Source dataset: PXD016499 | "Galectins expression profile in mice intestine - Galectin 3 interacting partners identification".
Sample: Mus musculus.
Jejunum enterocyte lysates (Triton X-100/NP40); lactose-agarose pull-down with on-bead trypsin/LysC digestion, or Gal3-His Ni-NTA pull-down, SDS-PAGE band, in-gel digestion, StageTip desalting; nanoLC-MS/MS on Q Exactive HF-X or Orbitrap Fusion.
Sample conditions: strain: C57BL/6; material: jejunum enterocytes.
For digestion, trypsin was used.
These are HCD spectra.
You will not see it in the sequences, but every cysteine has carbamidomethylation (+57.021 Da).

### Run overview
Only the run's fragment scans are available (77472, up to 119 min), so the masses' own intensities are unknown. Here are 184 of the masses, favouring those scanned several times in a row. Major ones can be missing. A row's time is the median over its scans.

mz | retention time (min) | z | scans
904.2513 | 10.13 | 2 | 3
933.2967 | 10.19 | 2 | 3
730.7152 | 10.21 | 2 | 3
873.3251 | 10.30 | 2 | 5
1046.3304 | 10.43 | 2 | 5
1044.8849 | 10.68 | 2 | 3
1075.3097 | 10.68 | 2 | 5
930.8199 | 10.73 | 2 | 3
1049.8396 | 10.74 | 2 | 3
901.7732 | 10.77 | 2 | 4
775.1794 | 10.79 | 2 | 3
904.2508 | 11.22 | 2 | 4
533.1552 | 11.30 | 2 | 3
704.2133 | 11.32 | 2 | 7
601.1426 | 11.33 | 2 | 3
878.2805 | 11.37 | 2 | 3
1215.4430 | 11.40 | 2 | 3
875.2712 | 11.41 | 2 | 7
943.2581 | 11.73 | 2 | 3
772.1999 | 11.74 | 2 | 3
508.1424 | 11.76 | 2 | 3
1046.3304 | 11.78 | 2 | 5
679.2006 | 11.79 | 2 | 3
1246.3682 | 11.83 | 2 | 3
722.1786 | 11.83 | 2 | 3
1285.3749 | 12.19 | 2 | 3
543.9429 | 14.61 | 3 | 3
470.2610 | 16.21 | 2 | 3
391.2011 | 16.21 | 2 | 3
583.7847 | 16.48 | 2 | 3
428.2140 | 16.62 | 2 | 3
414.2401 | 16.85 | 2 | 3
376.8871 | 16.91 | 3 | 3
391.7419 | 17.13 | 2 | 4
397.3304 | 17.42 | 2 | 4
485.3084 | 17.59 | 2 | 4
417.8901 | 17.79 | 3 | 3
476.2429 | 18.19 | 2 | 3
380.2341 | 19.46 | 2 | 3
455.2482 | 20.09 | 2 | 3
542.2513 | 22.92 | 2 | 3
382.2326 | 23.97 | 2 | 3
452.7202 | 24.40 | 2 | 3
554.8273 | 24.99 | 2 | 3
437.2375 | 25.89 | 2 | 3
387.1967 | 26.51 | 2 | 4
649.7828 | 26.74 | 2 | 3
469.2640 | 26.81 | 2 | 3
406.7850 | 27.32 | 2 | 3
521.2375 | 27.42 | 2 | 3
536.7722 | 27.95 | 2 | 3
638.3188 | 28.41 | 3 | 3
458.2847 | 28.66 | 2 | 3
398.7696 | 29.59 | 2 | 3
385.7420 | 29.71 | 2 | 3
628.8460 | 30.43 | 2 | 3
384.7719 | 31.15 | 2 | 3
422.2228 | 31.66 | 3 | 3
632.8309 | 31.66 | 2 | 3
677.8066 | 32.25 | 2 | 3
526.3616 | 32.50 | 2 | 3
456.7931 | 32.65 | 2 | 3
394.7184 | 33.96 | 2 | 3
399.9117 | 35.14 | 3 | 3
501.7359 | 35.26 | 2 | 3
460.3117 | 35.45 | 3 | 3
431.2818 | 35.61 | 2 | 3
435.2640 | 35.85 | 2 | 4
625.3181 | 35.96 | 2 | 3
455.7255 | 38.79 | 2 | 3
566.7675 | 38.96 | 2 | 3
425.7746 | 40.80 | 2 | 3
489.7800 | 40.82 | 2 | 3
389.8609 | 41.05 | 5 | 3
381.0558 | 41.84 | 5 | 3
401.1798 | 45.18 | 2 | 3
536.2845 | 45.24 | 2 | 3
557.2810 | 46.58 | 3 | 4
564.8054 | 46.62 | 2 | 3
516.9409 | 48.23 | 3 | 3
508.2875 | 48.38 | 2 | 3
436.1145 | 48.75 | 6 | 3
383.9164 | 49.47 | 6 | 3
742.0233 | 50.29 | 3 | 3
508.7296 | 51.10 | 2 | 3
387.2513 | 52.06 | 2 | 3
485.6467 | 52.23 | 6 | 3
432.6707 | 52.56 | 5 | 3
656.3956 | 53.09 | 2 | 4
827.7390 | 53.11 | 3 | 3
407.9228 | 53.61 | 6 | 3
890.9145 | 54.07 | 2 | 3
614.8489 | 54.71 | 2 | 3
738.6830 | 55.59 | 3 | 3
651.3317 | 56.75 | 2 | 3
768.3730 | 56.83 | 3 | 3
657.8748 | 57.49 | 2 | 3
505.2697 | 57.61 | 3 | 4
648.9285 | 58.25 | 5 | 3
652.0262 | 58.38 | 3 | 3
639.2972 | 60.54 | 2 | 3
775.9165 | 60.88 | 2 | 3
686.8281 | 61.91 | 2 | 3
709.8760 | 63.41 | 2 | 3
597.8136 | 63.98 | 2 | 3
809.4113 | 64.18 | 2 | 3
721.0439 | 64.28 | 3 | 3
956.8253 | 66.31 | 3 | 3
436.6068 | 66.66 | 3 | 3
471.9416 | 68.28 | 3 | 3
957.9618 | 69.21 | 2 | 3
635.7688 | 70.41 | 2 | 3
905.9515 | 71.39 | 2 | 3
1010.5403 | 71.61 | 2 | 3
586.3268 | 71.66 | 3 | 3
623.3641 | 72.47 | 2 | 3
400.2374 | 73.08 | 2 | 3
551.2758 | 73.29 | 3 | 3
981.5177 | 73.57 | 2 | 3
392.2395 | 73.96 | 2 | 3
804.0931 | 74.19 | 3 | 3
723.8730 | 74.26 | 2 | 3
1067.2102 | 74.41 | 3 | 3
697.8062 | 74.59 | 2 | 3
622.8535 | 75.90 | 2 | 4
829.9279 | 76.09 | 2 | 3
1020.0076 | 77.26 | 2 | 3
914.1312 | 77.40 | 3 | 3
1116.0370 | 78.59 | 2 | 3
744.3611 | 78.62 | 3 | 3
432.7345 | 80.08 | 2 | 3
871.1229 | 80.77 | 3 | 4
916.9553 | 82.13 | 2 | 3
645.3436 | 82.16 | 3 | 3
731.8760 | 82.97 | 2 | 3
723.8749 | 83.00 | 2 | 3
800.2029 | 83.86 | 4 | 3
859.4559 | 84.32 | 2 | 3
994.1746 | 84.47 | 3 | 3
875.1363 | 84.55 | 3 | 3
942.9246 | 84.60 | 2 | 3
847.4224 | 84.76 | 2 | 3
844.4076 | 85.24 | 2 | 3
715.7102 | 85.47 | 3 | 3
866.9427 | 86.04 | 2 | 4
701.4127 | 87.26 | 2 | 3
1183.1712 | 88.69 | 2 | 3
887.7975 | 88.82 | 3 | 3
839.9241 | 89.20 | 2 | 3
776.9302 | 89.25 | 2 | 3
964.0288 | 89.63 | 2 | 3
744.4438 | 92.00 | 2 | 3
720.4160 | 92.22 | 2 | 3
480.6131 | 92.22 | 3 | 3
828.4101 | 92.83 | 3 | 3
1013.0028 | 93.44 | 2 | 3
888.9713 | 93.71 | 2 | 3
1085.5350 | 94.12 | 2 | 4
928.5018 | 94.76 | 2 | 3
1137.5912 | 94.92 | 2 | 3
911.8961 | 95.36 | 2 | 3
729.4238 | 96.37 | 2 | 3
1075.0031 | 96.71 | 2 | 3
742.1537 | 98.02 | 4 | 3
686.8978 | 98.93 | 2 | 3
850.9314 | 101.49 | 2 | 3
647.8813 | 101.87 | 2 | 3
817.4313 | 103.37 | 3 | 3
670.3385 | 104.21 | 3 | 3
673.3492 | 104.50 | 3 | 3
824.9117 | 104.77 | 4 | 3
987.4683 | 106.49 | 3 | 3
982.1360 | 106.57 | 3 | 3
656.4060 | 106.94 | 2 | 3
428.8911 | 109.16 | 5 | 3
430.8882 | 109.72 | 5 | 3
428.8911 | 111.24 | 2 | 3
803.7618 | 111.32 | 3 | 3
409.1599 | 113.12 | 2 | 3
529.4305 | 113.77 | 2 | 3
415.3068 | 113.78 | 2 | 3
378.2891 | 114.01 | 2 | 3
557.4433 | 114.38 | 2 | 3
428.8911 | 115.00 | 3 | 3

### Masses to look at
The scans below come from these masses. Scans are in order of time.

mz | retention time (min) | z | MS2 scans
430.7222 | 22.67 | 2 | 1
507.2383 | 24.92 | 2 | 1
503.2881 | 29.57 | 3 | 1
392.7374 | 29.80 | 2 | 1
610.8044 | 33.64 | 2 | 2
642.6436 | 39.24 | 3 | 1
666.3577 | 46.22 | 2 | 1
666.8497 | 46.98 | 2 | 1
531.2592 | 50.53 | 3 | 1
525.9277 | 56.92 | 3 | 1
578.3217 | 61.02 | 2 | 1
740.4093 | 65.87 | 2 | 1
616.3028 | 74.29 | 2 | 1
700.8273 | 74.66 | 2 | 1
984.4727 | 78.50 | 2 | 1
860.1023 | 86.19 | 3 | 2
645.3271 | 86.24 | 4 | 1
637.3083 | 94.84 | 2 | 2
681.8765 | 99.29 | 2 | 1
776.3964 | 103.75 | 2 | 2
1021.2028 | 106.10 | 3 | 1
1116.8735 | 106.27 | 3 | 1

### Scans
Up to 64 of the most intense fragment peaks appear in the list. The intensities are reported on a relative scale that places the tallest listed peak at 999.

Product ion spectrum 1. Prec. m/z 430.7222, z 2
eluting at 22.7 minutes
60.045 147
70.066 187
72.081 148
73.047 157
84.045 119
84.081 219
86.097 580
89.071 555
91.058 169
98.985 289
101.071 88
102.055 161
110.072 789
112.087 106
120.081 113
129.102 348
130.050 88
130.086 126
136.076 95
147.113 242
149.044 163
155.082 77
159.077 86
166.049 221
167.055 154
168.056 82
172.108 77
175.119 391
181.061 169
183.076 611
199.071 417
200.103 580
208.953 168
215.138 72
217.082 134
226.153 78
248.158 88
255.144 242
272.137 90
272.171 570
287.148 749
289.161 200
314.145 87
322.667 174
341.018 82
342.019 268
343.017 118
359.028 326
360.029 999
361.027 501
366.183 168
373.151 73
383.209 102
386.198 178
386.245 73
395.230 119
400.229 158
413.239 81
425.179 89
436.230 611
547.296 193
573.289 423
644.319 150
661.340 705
Fragment ions:
mz,ion
661.340,y5
183.076,b2-NH3
200.103,b2
272.171,y2
175.119,y1
255.144,y2-NH3
547.296,y4
70.066,imm(P)
400.229,y3
644.319,y5-NH3
84.045,imm(Q-NH3)
120.081,imm(F)
112.087,imm(R-NH3)
101.071,imm(Q)
314.145,b3
172.108,a2
Putative IDs:
  AQNFQPR - fairly high, 95%

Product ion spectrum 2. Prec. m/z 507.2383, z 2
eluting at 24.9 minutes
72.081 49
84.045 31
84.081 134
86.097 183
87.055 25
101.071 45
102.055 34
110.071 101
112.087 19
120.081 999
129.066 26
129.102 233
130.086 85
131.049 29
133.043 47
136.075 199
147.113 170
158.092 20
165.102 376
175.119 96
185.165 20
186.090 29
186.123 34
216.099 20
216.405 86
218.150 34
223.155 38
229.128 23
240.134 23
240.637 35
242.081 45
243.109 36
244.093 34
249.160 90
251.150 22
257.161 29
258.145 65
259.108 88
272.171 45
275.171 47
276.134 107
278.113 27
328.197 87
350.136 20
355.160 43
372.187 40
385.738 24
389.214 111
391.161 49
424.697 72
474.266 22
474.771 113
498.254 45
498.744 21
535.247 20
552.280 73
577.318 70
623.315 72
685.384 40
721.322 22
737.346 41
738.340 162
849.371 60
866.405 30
Fragment ions:
mz,ion
120.081,imm(F)
129.102,y1-H2O
136.075,imm(Y)
147.113,y1
738.340,y6
84.081,imm(K-NH3)
389.214,y3
276.134,b2
259.108,b2-NH3
130.086,y1-NH3
552.280,y4
623.315,y5
424.697,y7-H2O(2+)
258.145,y2-NH3
849.371,y7-NH3
391.161,b3
275.171,y2
101.071,imm(Q)
372.187,y3-NH3
243.109,int NQ
244.093,int QD
84.045,imm(Q-NH3)
866.405,y7
257.161,y2-H2O
278.113,int YN
87.055,imm(N)
721.322,y6-NH3
350.136,int DAY
216.099,int QD-CO
535.247,y4-NH3
Putative IDs:
  FQDAYNQK - high, 99%

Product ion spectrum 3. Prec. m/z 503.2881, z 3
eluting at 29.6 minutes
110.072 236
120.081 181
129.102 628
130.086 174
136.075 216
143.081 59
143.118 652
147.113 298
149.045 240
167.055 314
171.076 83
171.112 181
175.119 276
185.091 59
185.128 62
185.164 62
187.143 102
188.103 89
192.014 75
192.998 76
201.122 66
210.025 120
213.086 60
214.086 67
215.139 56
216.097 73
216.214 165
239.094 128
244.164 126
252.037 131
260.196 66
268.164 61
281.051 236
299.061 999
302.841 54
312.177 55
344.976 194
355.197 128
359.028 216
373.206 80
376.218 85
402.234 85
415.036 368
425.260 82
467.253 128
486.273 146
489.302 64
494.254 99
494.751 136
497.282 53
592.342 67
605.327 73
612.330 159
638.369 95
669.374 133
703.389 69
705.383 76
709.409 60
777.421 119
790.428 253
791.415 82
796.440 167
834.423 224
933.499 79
Fragment ions:
mz,ion
143.118,a2
175.119,y1
110.072,imm(H)
136.075,imm(Y)
171.112,b2
796.440,y7
669.374,y11(2+)
467.253,y8(2+)
638.369,y5
425.260,y3
933.499,y8
605.327,y10(2+)
709.409,y6
312.177,y2
497.282,parent-H2O(3+)
Putative IDs:
  GLKYIHSANVLHR - high, 99%

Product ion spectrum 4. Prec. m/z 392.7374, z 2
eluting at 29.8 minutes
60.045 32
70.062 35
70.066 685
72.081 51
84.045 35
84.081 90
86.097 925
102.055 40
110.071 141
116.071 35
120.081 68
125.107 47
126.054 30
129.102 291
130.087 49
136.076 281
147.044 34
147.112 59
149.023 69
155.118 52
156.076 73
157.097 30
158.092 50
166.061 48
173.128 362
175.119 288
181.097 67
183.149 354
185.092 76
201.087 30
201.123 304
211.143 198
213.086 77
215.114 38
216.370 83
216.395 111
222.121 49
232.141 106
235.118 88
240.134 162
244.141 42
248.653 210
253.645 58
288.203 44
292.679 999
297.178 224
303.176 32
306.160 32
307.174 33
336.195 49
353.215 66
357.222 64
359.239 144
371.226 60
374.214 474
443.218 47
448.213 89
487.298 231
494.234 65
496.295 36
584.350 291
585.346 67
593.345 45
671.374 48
Fragment ions:
mz,ion
292.679,y5(2+)
86.097,imm(L/I)
70.066,imm(P)
374.214,y3
173.128,a2
183.149,int PL-CO
201.123,b2
584.350,y5
175.119,y1
487.298,y4
211.143,int PL
185.092,int SP
158.092,y1-NH3
336.195,y6(2+)
84.045,imm(Q-NH3)
60.045,imm(S)
303.176,y2
157.097,int SP-CO
Putative IDs:
  LSPLAQR - high, 99%

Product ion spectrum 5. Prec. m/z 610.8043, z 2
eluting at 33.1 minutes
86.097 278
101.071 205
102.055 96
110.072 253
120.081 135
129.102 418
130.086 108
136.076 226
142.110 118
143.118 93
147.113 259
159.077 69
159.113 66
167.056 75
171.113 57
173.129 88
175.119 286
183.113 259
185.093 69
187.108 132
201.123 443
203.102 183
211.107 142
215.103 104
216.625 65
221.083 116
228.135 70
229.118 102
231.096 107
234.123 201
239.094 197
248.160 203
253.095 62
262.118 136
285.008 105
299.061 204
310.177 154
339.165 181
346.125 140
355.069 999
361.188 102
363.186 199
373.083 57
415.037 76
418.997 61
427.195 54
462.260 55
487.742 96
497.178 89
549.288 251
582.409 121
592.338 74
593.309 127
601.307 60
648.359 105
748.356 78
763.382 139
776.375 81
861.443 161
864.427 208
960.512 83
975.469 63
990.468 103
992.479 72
Fragment ions:
mz,ion
201.123,a2
129.102,y1-H2O
147.113,y1
549.288,y5
864.427,y8
101.071,imm(Q)
248.160,y2
363.186,y3
339.165,b3-H2O
211.107,b2-H2O
763.382,y7
130.086,y1-NH3
648.359,y6
229.118,b2
487.742,y9-H2O(2+)
102.055,a1
992.479,y9
975.469,y9-NH3
462.260,y4
Putative IDs:
  EVQTDVSVDTK - high, 99%

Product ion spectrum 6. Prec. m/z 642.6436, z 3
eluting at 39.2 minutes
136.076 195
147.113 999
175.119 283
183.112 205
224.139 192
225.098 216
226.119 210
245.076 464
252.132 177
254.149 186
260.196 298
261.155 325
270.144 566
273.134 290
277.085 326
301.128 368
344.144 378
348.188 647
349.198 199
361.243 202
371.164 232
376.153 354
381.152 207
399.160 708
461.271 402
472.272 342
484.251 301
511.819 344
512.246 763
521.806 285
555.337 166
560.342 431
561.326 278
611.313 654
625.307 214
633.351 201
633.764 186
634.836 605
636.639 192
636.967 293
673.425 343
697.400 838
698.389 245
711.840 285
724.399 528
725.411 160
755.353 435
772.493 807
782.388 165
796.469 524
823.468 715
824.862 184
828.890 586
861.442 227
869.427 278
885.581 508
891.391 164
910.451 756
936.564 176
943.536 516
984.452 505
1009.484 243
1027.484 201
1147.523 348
Fragment ions:
mz,ion
147.113,y1
828.890,y14(2+)
270.144,b2
755.353,y13(2+)
472.272,y4-H2O
260.196,y2
636.967,parent-NH3(3+)
711.840,y12(2+)
561.326,y5
698.389,y6
861.442,y7
361.243,y3
136.076,imm(Y)
636.639,parent-H2O(3+)
824.862,b14-H2O(2+)
252.132,b2-H2O
Putative IDs:
  (ac)-LNFSHGTHEYHAETIK - fairly high, 85%
  anything else - very low, 15%

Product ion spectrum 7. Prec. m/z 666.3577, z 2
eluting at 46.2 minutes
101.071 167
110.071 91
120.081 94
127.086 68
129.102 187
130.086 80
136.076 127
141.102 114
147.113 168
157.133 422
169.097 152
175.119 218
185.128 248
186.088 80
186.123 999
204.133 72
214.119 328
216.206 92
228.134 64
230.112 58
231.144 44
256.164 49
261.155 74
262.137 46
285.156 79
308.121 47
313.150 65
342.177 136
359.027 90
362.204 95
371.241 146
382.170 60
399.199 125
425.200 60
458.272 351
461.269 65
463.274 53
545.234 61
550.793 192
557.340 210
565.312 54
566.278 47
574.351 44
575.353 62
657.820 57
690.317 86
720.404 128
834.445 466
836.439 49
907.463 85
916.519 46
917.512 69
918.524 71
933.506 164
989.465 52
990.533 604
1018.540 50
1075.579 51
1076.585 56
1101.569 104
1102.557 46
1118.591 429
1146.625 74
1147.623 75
Fragment ions:
mz,ion
186.123,a2
990.533,y9
834.445,y7
1118.591,y10
458.272,y4
214.119,b2
175.119,y1
557.340,y5
550.793,y10-H2O(2+)
101.071,imm(Q)
933.506,y8
371.241,y3
342.177,b3
720.404,y6
136.076,imm(Y)
399.199,b4
1101.569,y10-NH3
186.088,int QG
285.156,int VQG
228.134,int VQ
382.170,b4-NH3
Putative IDs:
  NVQGVNYVSPVR - high, 99%
Probable co-eluting peptide: AIAGTGANVIVTGGK (2+), giving y1 147.113, b2 185.128, y2 204.133, b3 256.164, y3 261.155, y4 362.204, y5 461.269, y6 574.351

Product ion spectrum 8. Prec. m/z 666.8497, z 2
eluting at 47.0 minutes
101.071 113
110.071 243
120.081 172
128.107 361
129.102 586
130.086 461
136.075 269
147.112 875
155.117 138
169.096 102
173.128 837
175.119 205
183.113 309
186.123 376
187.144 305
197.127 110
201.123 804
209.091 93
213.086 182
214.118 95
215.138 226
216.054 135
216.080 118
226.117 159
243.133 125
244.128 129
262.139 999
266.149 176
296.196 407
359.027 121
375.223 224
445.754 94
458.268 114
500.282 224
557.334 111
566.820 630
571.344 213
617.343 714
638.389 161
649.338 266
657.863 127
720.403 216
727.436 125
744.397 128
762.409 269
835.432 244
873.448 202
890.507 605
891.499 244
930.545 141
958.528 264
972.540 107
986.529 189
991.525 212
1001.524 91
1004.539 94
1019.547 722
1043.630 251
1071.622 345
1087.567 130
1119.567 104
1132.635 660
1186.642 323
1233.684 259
Compared with scan 7, this peptide measures about 0.98 Da heavier. Shared peaks include that scan's b2, y1, y4, y5 and y6. Moved by the same mass: that scan's y7 to 835.432, y9 to 991.525, y10 to 1119.567.
Fragment ions:
mz,ion
186.123,a2
136.075,imm(Y)
835.432,y7
720.403,y6
991.525,y9
175.119,y1
458.268,y4
101.071,imm(Q)
557.334,y5
1119.567,y10
214.118,b2
Putative IDs:
  NVQGVN(deam)YVSPVR - fairly high, 85%
  anything else - very low, 15%

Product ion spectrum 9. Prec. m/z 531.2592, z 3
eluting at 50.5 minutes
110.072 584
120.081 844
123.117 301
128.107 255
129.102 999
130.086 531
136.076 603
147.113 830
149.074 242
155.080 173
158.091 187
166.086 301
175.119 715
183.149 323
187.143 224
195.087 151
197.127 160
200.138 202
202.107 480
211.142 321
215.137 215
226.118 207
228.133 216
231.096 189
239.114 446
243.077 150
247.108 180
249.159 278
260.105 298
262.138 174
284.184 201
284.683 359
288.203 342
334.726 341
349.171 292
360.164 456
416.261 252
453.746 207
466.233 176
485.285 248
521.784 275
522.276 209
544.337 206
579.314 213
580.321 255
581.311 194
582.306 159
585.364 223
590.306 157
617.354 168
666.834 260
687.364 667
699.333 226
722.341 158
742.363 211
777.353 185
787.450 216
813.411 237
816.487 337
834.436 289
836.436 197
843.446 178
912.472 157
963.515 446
Fragment ions:
mz,ion
129.102,y1-H2O
120.081,imm(F)
147.113,y1
687.364,y7
110.072,imm(H)
130.086,y1-NH3
166.086,y3-H2O(2+)
260.105,b2
349.171,y3
834.436,y8
666.834,y12(2+)
226.118,int PGA
262.138,y2
722.341,y13-NH3(2+)
590.306,y6
243.077,b2-NH3
Putative IDs:
  MQIM(ox)THFPGAISDK - high, 99%

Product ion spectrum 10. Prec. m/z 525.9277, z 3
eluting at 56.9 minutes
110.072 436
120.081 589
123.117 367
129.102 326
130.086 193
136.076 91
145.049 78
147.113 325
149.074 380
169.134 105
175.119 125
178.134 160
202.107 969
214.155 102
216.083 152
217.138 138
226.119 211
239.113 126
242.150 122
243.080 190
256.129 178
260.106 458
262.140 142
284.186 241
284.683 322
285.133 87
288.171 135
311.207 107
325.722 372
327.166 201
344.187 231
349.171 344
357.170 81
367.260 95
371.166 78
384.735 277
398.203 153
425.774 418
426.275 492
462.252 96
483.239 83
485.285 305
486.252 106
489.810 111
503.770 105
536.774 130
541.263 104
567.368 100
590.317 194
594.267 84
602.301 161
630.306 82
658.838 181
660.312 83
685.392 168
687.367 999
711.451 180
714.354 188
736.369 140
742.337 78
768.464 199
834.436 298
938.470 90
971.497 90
Compared with scan 9, the neutral mass is about 15.99 Da lighter. Shared peaks include scan 9's b2, y1, y2, y3, y6, y7 and y8. Shifted by that mass, divided by the ion's charge: scan 9's y12(2+) to 658.838.
Fragment ions:
mz,ion
687.367,y7
120.081,imm(F)
260.106,b2
110.072,imm(H)
349.171,y3
129.102,y1-H2O
147.113,y1
834.436,y8
344.187,y7(2+)
226.119,int PGA
590.317,y6
130.086,y1-NH3
243.080,b2-NH3
714.354,y13-NH3(2+)
658.838,y12(2+)
602.301,y11(2+)
262.140,y2
536.774,y10(2+)
242.150,int GAI
486.252,y9(2+)
541.263,int PGAISD
462.252,y4
971.497,y9
483.239,int IMTH
742.337,b6
Putative IDs:
  MQIMTHFPGAISDK - high, 99%

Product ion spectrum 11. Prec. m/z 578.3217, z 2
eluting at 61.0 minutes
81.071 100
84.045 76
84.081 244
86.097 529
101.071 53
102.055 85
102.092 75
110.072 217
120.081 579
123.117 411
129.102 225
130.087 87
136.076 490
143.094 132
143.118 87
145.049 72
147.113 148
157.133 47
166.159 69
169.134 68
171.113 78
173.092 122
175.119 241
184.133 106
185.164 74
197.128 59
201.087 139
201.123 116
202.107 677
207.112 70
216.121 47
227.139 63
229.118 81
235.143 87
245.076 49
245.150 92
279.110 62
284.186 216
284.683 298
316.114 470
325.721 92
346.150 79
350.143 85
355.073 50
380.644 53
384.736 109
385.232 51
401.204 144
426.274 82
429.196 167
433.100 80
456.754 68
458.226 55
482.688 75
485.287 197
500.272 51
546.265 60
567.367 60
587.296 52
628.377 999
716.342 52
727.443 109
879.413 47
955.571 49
Fragment ions:
mz,ion
628.377,y6
86.097,imm(L/I)
316.114,b3
175.119,y1
429.196,b4
401.204,a4
201.087,b2
173.092,a2
727.443,y7
102.055,imm(E)
84.045,imm(E-H2O)
Putative IDs:
  AEDLVPGLVSR - high, 99%

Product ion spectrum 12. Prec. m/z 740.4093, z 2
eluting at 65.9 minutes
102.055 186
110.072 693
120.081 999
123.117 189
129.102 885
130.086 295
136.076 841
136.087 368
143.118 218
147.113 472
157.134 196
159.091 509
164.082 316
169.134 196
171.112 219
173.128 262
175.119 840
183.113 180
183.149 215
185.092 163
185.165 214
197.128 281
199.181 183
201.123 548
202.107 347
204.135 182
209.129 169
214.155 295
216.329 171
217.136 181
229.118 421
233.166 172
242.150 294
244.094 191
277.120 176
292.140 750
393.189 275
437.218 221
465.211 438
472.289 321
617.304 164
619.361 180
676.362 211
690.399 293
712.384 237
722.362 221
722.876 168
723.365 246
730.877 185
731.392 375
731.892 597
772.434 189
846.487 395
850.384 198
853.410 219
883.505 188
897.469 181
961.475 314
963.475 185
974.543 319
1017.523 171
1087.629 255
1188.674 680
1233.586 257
Fragment ions:
mz,ion
120.081,imm(F)
175.119,y1
292.140,b2
110.072,imm(H)
1188.674,y11
731.892,parent-NH3(2+)
846.487,y8
731.392,parent-H2O(2+)
136.087,a1
472.289,y4
974.543,y9
164.082,b1
690.399,y6
393.189,b3
1087.629,y10
772.434,y7-NH3
619.361,y5
617.304,b5-NH3
Putative IDs:
  (+26)-HQTLQGVAFPISR - medium, 75%
  anything else - very low, 25%

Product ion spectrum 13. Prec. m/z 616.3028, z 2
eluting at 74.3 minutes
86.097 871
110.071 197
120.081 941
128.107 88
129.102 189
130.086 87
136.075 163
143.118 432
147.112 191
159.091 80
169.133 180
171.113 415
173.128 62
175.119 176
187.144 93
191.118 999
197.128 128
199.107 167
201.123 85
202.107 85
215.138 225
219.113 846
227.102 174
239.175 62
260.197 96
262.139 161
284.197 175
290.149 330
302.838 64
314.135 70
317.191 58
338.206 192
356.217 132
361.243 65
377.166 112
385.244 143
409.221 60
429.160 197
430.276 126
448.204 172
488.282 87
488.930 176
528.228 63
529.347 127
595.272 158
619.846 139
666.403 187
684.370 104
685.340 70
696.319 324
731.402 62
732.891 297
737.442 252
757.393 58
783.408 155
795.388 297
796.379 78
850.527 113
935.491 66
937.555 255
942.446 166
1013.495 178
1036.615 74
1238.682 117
Fragment ions:
mz,ion
191.118,a2
120.081,imm(F)
219.113,b2
290.149,b3
696.319,y6
795.388,y7
147.112,y1
129.102,y1-H2O
1013.495,y9
448.204,y4
262.139,y2
595.272,y5
377.166,y3
130.086,y1-NH3
Putative IDs:
  AFAFVTFADDK - high, 99%
Probable co-eluting peptide: GLLTPESDVSIAHVLAAR (3+), giving b2 171.113, y1 175.119, b3 284.197, y3 317.191, b4 385.244, y4 430.276, y5 529.347, y6 666.403, y7 737.442, y8 850.527, y9 937.555, y12 1238.682

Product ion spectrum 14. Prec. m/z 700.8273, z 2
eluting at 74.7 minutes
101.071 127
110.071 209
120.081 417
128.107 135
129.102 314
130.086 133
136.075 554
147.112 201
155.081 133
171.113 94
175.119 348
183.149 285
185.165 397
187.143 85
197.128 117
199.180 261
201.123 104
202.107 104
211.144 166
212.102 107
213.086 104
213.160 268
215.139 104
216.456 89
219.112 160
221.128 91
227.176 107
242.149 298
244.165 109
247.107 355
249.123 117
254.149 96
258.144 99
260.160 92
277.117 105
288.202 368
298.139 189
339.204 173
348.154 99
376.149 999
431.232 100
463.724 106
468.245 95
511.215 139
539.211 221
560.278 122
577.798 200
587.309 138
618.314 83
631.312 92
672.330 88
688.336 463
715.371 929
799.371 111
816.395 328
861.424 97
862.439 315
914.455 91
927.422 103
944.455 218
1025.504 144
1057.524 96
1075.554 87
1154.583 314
Fragment ions:
mz,ion
376.149,b3
715.371,y7
136.075,imm(Y)
120.081,imm(F)
288.202,y2
247.107,b2
175.119,y1
862.439,y8
539.211,b4
219.112,a2
1025.504,y9
511.215,a4
348.154,a3
618.314,y6
Putative IDs:
  (+26)-YGEYFPGTGDLR - fairly high, 85%
  anything else - very low, 15%

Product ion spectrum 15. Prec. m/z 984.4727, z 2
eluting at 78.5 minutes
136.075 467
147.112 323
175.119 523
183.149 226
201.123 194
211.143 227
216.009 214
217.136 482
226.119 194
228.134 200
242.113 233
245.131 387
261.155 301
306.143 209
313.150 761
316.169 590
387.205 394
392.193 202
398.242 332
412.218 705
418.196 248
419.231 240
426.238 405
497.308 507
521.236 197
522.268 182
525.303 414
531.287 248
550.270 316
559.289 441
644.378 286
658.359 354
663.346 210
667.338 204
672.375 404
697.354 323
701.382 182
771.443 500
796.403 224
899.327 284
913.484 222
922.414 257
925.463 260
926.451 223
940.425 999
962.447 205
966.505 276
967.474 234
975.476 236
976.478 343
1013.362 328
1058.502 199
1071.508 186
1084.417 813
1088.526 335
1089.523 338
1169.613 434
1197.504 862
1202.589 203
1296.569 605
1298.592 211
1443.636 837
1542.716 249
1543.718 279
Fragment ions:
mz,ion
1197.504,y10
1443.636,y12
1084.417,y9
313.150,int PSGA
412.218,int PSGAV
1296.569,y11
497.308,a6
771.443,b8
559.289,int PSGAVF
525.303,b6
426.238,b5
672.375,b7
147.112,y1
261.155,y2
644.378,a7
1543.718,y13+i
1542.716,y13
242.113,int PSG
211.143,b2
183.149,a2
392.193,y3
228.134,int GAV
521.236,y4
Putative IDs:
  LPSGAVFVIANSCMEMNK - high, 99%

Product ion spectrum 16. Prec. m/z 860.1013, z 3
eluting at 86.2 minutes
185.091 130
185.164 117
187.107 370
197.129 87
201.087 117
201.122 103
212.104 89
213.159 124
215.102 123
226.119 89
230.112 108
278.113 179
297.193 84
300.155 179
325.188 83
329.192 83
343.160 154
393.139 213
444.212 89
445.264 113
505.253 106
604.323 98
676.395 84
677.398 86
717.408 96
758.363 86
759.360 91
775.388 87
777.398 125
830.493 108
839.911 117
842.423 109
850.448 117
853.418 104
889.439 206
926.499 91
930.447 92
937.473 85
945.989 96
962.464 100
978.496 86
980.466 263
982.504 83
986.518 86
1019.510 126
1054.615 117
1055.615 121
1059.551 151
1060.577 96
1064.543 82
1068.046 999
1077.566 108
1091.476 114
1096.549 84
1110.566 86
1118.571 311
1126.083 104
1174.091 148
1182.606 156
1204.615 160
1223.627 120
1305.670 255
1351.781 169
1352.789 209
Fragment ions:
mz,ion
1068.046,y19(2+)
187.107,a2
1118.571,y20(2+)
980.466,y9
889.439,y16(2+)
1182.606,y21(2+)
343.160,b3
1059.551,y19-NH3(2+)
1174.091,y21-NH3(2+)
1019.510,y18(2+)
213.159,int LV
215.102,b2
1223.627,y22-NH3(2+)
185.164,int LV-CO
839.911,y15(2+)
445.264,y4
230.112,int QT
962.464,y9-H2O
945.989,y17(2+)
212.104,int QT-H2O
444.212,b4
775.388,y14(2+)
937.473,y17-NH3(2+)
Putative IDs:
  DVQTPFLVELEVLDGHEPDGGRR - fairly high, 90%
Probable co-eluting peptide: AEVITCDVLLVCIGR (2+), giving b2 201.087, b3 300.155, y4 505.253, y5 604.323, y6 717.408, y7 830.493, y10 1204.615, y11 1305.670

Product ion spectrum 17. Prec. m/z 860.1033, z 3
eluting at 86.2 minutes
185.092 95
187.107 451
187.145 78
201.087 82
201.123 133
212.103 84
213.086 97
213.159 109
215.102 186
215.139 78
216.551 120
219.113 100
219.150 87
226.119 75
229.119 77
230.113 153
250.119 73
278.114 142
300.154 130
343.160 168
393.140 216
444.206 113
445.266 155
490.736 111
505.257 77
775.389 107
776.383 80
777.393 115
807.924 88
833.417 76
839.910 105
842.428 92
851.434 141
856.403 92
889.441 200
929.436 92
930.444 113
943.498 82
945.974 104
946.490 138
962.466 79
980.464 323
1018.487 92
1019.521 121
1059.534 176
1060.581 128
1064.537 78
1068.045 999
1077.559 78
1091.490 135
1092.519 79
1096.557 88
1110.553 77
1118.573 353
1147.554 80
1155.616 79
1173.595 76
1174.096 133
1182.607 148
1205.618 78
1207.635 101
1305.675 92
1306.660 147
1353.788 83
Same precursor as scan 16 and at about the same time. The peaks in common include scan 16's y9, y14(2+), y15(2+), y16(2+), y18(2+), y19(2+), y20(2+) and y21(2+).
Fragment ions:
mz,ion
1068.045,y19(2+)
187.107,a2
1118.573,y20(2+)
980.464,y9
889.441,y16(2+)
215.102,b2
1059.534,y19-NH3(2+)
343.160,b3
445.266,y4
230.113,int QT
1182.607,y21(2+)
1174.096,y21-NH3(2+)
201.123,int VE-CO
1019.521,y18(2+)
444.206,b4
490.736,y9(2+)
213.159,int LV
775.389,y14(2+)
839.910,y15(2+)
213.086,int PD
185.092,int PD-CO
212.103,int QT-H2O
229.119,int VE
1173.595,y21-H2O(2+)
Putative IDs:
  DVQTPFLVELEVLDGHEPDGGRR - fairly high, 90%

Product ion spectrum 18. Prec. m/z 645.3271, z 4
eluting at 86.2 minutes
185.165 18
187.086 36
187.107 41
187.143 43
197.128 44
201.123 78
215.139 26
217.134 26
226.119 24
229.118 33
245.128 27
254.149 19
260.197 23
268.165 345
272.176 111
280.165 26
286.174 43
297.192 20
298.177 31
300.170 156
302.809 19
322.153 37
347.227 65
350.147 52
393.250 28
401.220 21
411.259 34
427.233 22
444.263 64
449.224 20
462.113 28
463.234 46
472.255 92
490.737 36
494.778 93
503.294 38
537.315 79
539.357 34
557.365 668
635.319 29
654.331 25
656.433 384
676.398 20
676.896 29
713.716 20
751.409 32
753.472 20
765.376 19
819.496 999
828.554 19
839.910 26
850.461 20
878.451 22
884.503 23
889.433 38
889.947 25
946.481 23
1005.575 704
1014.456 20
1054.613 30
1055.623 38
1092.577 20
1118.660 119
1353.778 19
The same neutral mass as scan 17, in a different charge state and at about the same time. Recurring here: that scan's y9(2+), y15(2+) and y16(2+).
Fragment ions:
mz,ion
187.107,a2
889.433,y16(2+)
490.737,y9(2+)
839.910,y15(2+)
654.331,y12(2+)
Putative IDs:
  DVQTPFLVELEVLDGHEPDGGRR - low, 60%
  anything else - low, 40%
Probable co-eluting peptide: ATLWYVPLSLK (2+), giving y2 260.197, b3 286.174, y3 347.227, b4 472.255, y5 557.365, b5 635.319, y6 656.433, y7 819.496, y8 1005.575, y9 1118.660

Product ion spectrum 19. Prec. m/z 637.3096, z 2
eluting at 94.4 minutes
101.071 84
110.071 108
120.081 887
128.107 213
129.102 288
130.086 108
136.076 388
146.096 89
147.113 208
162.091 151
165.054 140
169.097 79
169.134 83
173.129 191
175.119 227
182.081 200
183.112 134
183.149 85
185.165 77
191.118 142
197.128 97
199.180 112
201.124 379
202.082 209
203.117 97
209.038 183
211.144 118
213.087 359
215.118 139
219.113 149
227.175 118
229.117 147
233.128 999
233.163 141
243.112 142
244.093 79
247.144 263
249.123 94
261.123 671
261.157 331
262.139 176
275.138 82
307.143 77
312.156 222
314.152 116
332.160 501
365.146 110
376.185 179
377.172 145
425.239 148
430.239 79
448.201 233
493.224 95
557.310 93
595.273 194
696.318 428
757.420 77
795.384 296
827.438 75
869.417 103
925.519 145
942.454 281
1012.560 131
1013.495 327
Compared with scan 13, the neutral mass is about 42.01 Da heavier. Recurring here: scan 13's y1, y2, y3, y4, y5, y6, y7 and y9. Moved by the same mass: scan 13's b2 to 261.123, b3 to 332.160.
Fragment ions:
mz,ion
233.128,a2
120.081,imm(F)
261.123,b2
332.160,b3
696.318,y6
201.124,int VT
1013.495,y9
795.384,y7
129.102,y1-H2O
942.454,y8
247.144,int FV
448.201,y4
147.113,y1
595.273,y5
173.129,int VT-CO
262.139,y2
219.113,int FA
377.172,y3
243.112,b2-H2O
191.118,int FA-CO
183.112,int VT-H2O
314.152,b3-H2O
130.086,y1-NH3
249.123,int TF
Putative IDs:
  (ac)-AFAFVTFADDK - medium, 80%
  anything else - very low, 20%

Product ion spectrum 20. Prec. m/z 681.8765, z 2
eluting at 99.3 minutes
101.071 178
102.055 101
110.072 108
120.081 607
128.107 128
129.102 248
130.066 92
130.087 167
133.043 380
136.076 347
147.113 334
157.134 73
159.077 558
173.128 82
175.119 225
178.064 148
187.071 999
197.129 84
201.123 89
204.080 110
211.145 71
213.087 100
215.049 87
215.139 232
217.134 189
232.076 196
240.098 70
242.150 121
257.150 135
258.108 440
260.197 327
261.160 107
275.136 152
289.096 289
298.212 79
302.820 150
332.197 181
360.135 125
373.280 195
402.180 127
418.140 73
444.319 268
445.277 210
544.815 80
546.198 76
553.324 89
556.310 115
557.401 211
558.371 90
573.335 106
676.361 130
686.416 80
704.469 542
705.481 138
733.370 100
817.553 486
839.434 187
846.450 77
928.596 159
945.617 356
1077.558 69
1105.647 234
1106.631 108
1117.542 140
Fragment ions:
mz,ion
187.071,b2
120.081,imm(F)
159.077,a2
704.469,y6
817.553,y7
258.108,b3
133.043,imm(C(cam))
945.617,y8
147.113,y1
260.197,y2
289.096,int CQ
444.319,y4
129.102,y1-H2O
1105.647,y9
557.401,y5
232.076,int AC
373.280,y3
332.197,int FLA
101.071,imm(Q)
130.087,y1-NH3
928.596,y8-NH3
402.180,int CQI
360.135,int ACQ
242.150,int QI
204.080,int AC-CO
261.160,int IF
553.324,y9(2+)
544.815,y9-NH3(2+)
298.212,int LAI
546.198,b5
418.140,b4
240.098,b3-H2O
Putative IDs:
  DAACQIFLAILK - high, 99%

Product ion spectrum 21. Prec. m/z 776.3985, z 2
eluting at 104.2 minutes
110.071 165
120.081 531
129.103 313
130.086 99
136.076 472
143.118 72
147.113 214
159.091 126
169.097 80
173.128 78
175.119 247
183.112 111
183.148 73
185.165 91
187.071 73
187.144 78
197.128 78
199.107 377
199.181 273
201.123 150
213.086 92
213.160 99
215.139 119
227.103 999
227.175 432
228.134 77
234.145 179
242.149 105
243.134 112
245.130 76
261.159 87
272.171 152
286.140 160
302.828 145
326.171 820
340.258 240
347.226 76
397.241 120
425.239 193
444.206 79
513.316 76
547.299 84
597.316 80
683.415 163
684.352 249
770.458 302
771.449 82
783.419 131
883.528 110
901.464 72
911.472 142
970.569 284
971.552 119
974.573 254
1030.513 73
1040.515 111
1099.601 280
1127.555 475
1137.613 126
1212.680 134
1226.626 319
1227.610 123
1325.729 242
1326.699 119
Fragment ions:
mz,ion
227.103,b2
326.171,b3
1127.555,y10
136.076,imm(Y)
199.107,a2
1226.626,y11
129.103,y1-H2O
684.352,y6
147.113,y1
425.239,b4
234.145,y2
201.123,int LS
911.472,y8
783.419,y7
397.241,a4
1040.515,y9
183.112,int LS-H2O
130.086,y1-NH3
597.316,y5
444.206,int VSEQ
173.128,int LS-CO
228.134,int QV
347.226,y3
Putative IDs:
  PEVVSEQVSSYLSK - high, 99%

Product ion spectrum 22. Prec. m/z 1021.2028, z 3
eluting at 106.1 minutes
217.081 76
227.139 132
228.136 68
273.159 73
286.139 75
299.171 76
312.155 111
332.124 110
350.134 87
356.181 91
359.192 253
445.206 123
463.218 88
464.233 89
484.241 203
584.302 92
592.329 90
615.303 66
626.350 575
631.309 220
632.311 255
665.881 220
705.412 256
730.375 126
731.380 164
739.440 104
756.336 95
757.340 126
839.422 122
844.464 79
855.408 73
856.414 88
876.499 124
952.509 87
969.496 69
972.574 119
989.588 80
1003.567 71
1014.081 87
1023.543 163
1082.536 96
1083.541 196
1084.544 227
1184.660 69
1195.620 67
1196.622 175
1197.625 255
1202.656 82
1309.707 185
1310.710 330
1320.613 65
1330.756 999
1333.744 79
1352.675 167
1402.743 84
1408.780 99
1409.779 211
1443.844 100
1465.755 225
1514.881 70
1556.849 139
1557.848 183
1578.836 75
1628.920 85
Fragment ions:
mz,ion
1330.756,y12
626.350,y6
705.412,int PMLLHI
359.192,y3
665.881,y12(2+)
876.499,y8
312.155,b3-H2O
739.440,y7
1443.844,y13
592.329,int PMLLH
1014.081,y19(2+)
1628.920,y15
989.588,y9
299.171,int LNA
217.081,b2
286.139,int VGE
1514.881,y14
1320.613,b13
Putative IDs:
  ESLGEDTGFVGEVLNAIPMLLHIPGLPDK - fairly high, 90%

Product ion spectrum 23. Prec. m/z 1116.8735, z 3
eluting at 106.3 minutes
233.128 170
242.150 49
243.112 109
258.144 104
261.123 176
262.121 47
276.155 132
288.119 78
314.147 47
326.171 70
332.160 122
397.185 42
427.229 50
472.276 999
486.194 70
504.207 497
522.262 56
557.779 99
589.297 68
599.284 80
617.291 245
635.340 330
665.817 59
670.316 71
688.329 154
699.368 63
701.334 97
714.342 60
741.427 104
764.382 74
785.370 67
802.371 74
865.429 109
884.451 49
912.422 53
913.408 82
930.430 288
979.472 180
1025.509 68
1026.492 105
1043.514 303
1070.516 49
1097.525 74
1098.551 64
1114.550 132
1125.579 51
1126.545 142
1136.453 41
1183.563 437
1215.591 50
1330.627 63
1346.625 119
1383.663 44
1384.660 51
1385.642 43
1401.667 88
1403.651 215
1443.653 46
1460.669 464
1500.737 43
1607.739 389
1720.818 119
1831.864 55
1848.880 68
Fragment ions: none made
Putative IDs: unknown

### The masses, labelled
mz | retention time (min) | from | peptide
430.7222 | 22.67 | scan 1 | AQNFQPR
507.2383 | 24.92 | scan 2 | FQDAYNQK
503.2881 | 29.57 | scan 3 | GLKYIHSANVLHR
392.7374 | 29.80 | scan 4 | LSPLAQR
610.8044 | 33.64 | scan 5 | EVQTDVSVDTK
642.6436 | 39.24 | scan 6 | (ac)-LNFSHGTHEYHAETIK
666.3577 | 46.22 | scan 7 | NVQGVNYVSPVR
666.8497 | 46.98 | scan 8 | NVQGVN(deam)YVSPVR
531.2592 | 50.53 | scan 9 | MQIM(ox)THFPGAISDK
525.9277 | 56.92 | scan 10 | MQIMTHFPGAISDK
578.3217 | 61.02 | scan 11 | AEDLVPGLVSR
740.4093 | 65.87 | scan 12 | (+26)-HQTLQGVAFPISR (uncertain)
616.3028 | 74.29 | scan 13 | AFAFVTFADDK
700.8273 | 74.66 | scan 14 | (+26)-YGEYFPGTGDLR
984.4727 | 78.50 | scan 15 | LPSGAVFVIANSCMEMNK
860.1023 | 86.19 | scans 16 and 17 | DVQTPFLVELEVLDGHEPDGGRR
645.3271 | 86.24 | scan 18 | DVQTPFLVELEVLDGHEPDGGRR (uncertain)
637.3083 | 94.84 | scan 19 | (ac)-AFAFVTFADDK (uncertain)
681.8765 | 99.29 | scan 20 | DAACQIFLAILK
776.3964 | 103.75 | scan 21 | PEVVSEQVSSYLSK
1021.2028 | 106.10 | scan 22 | ESLGEDTGFVGEVLNAIPMLLHIPGLPDK
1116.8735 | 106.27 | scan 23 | unknown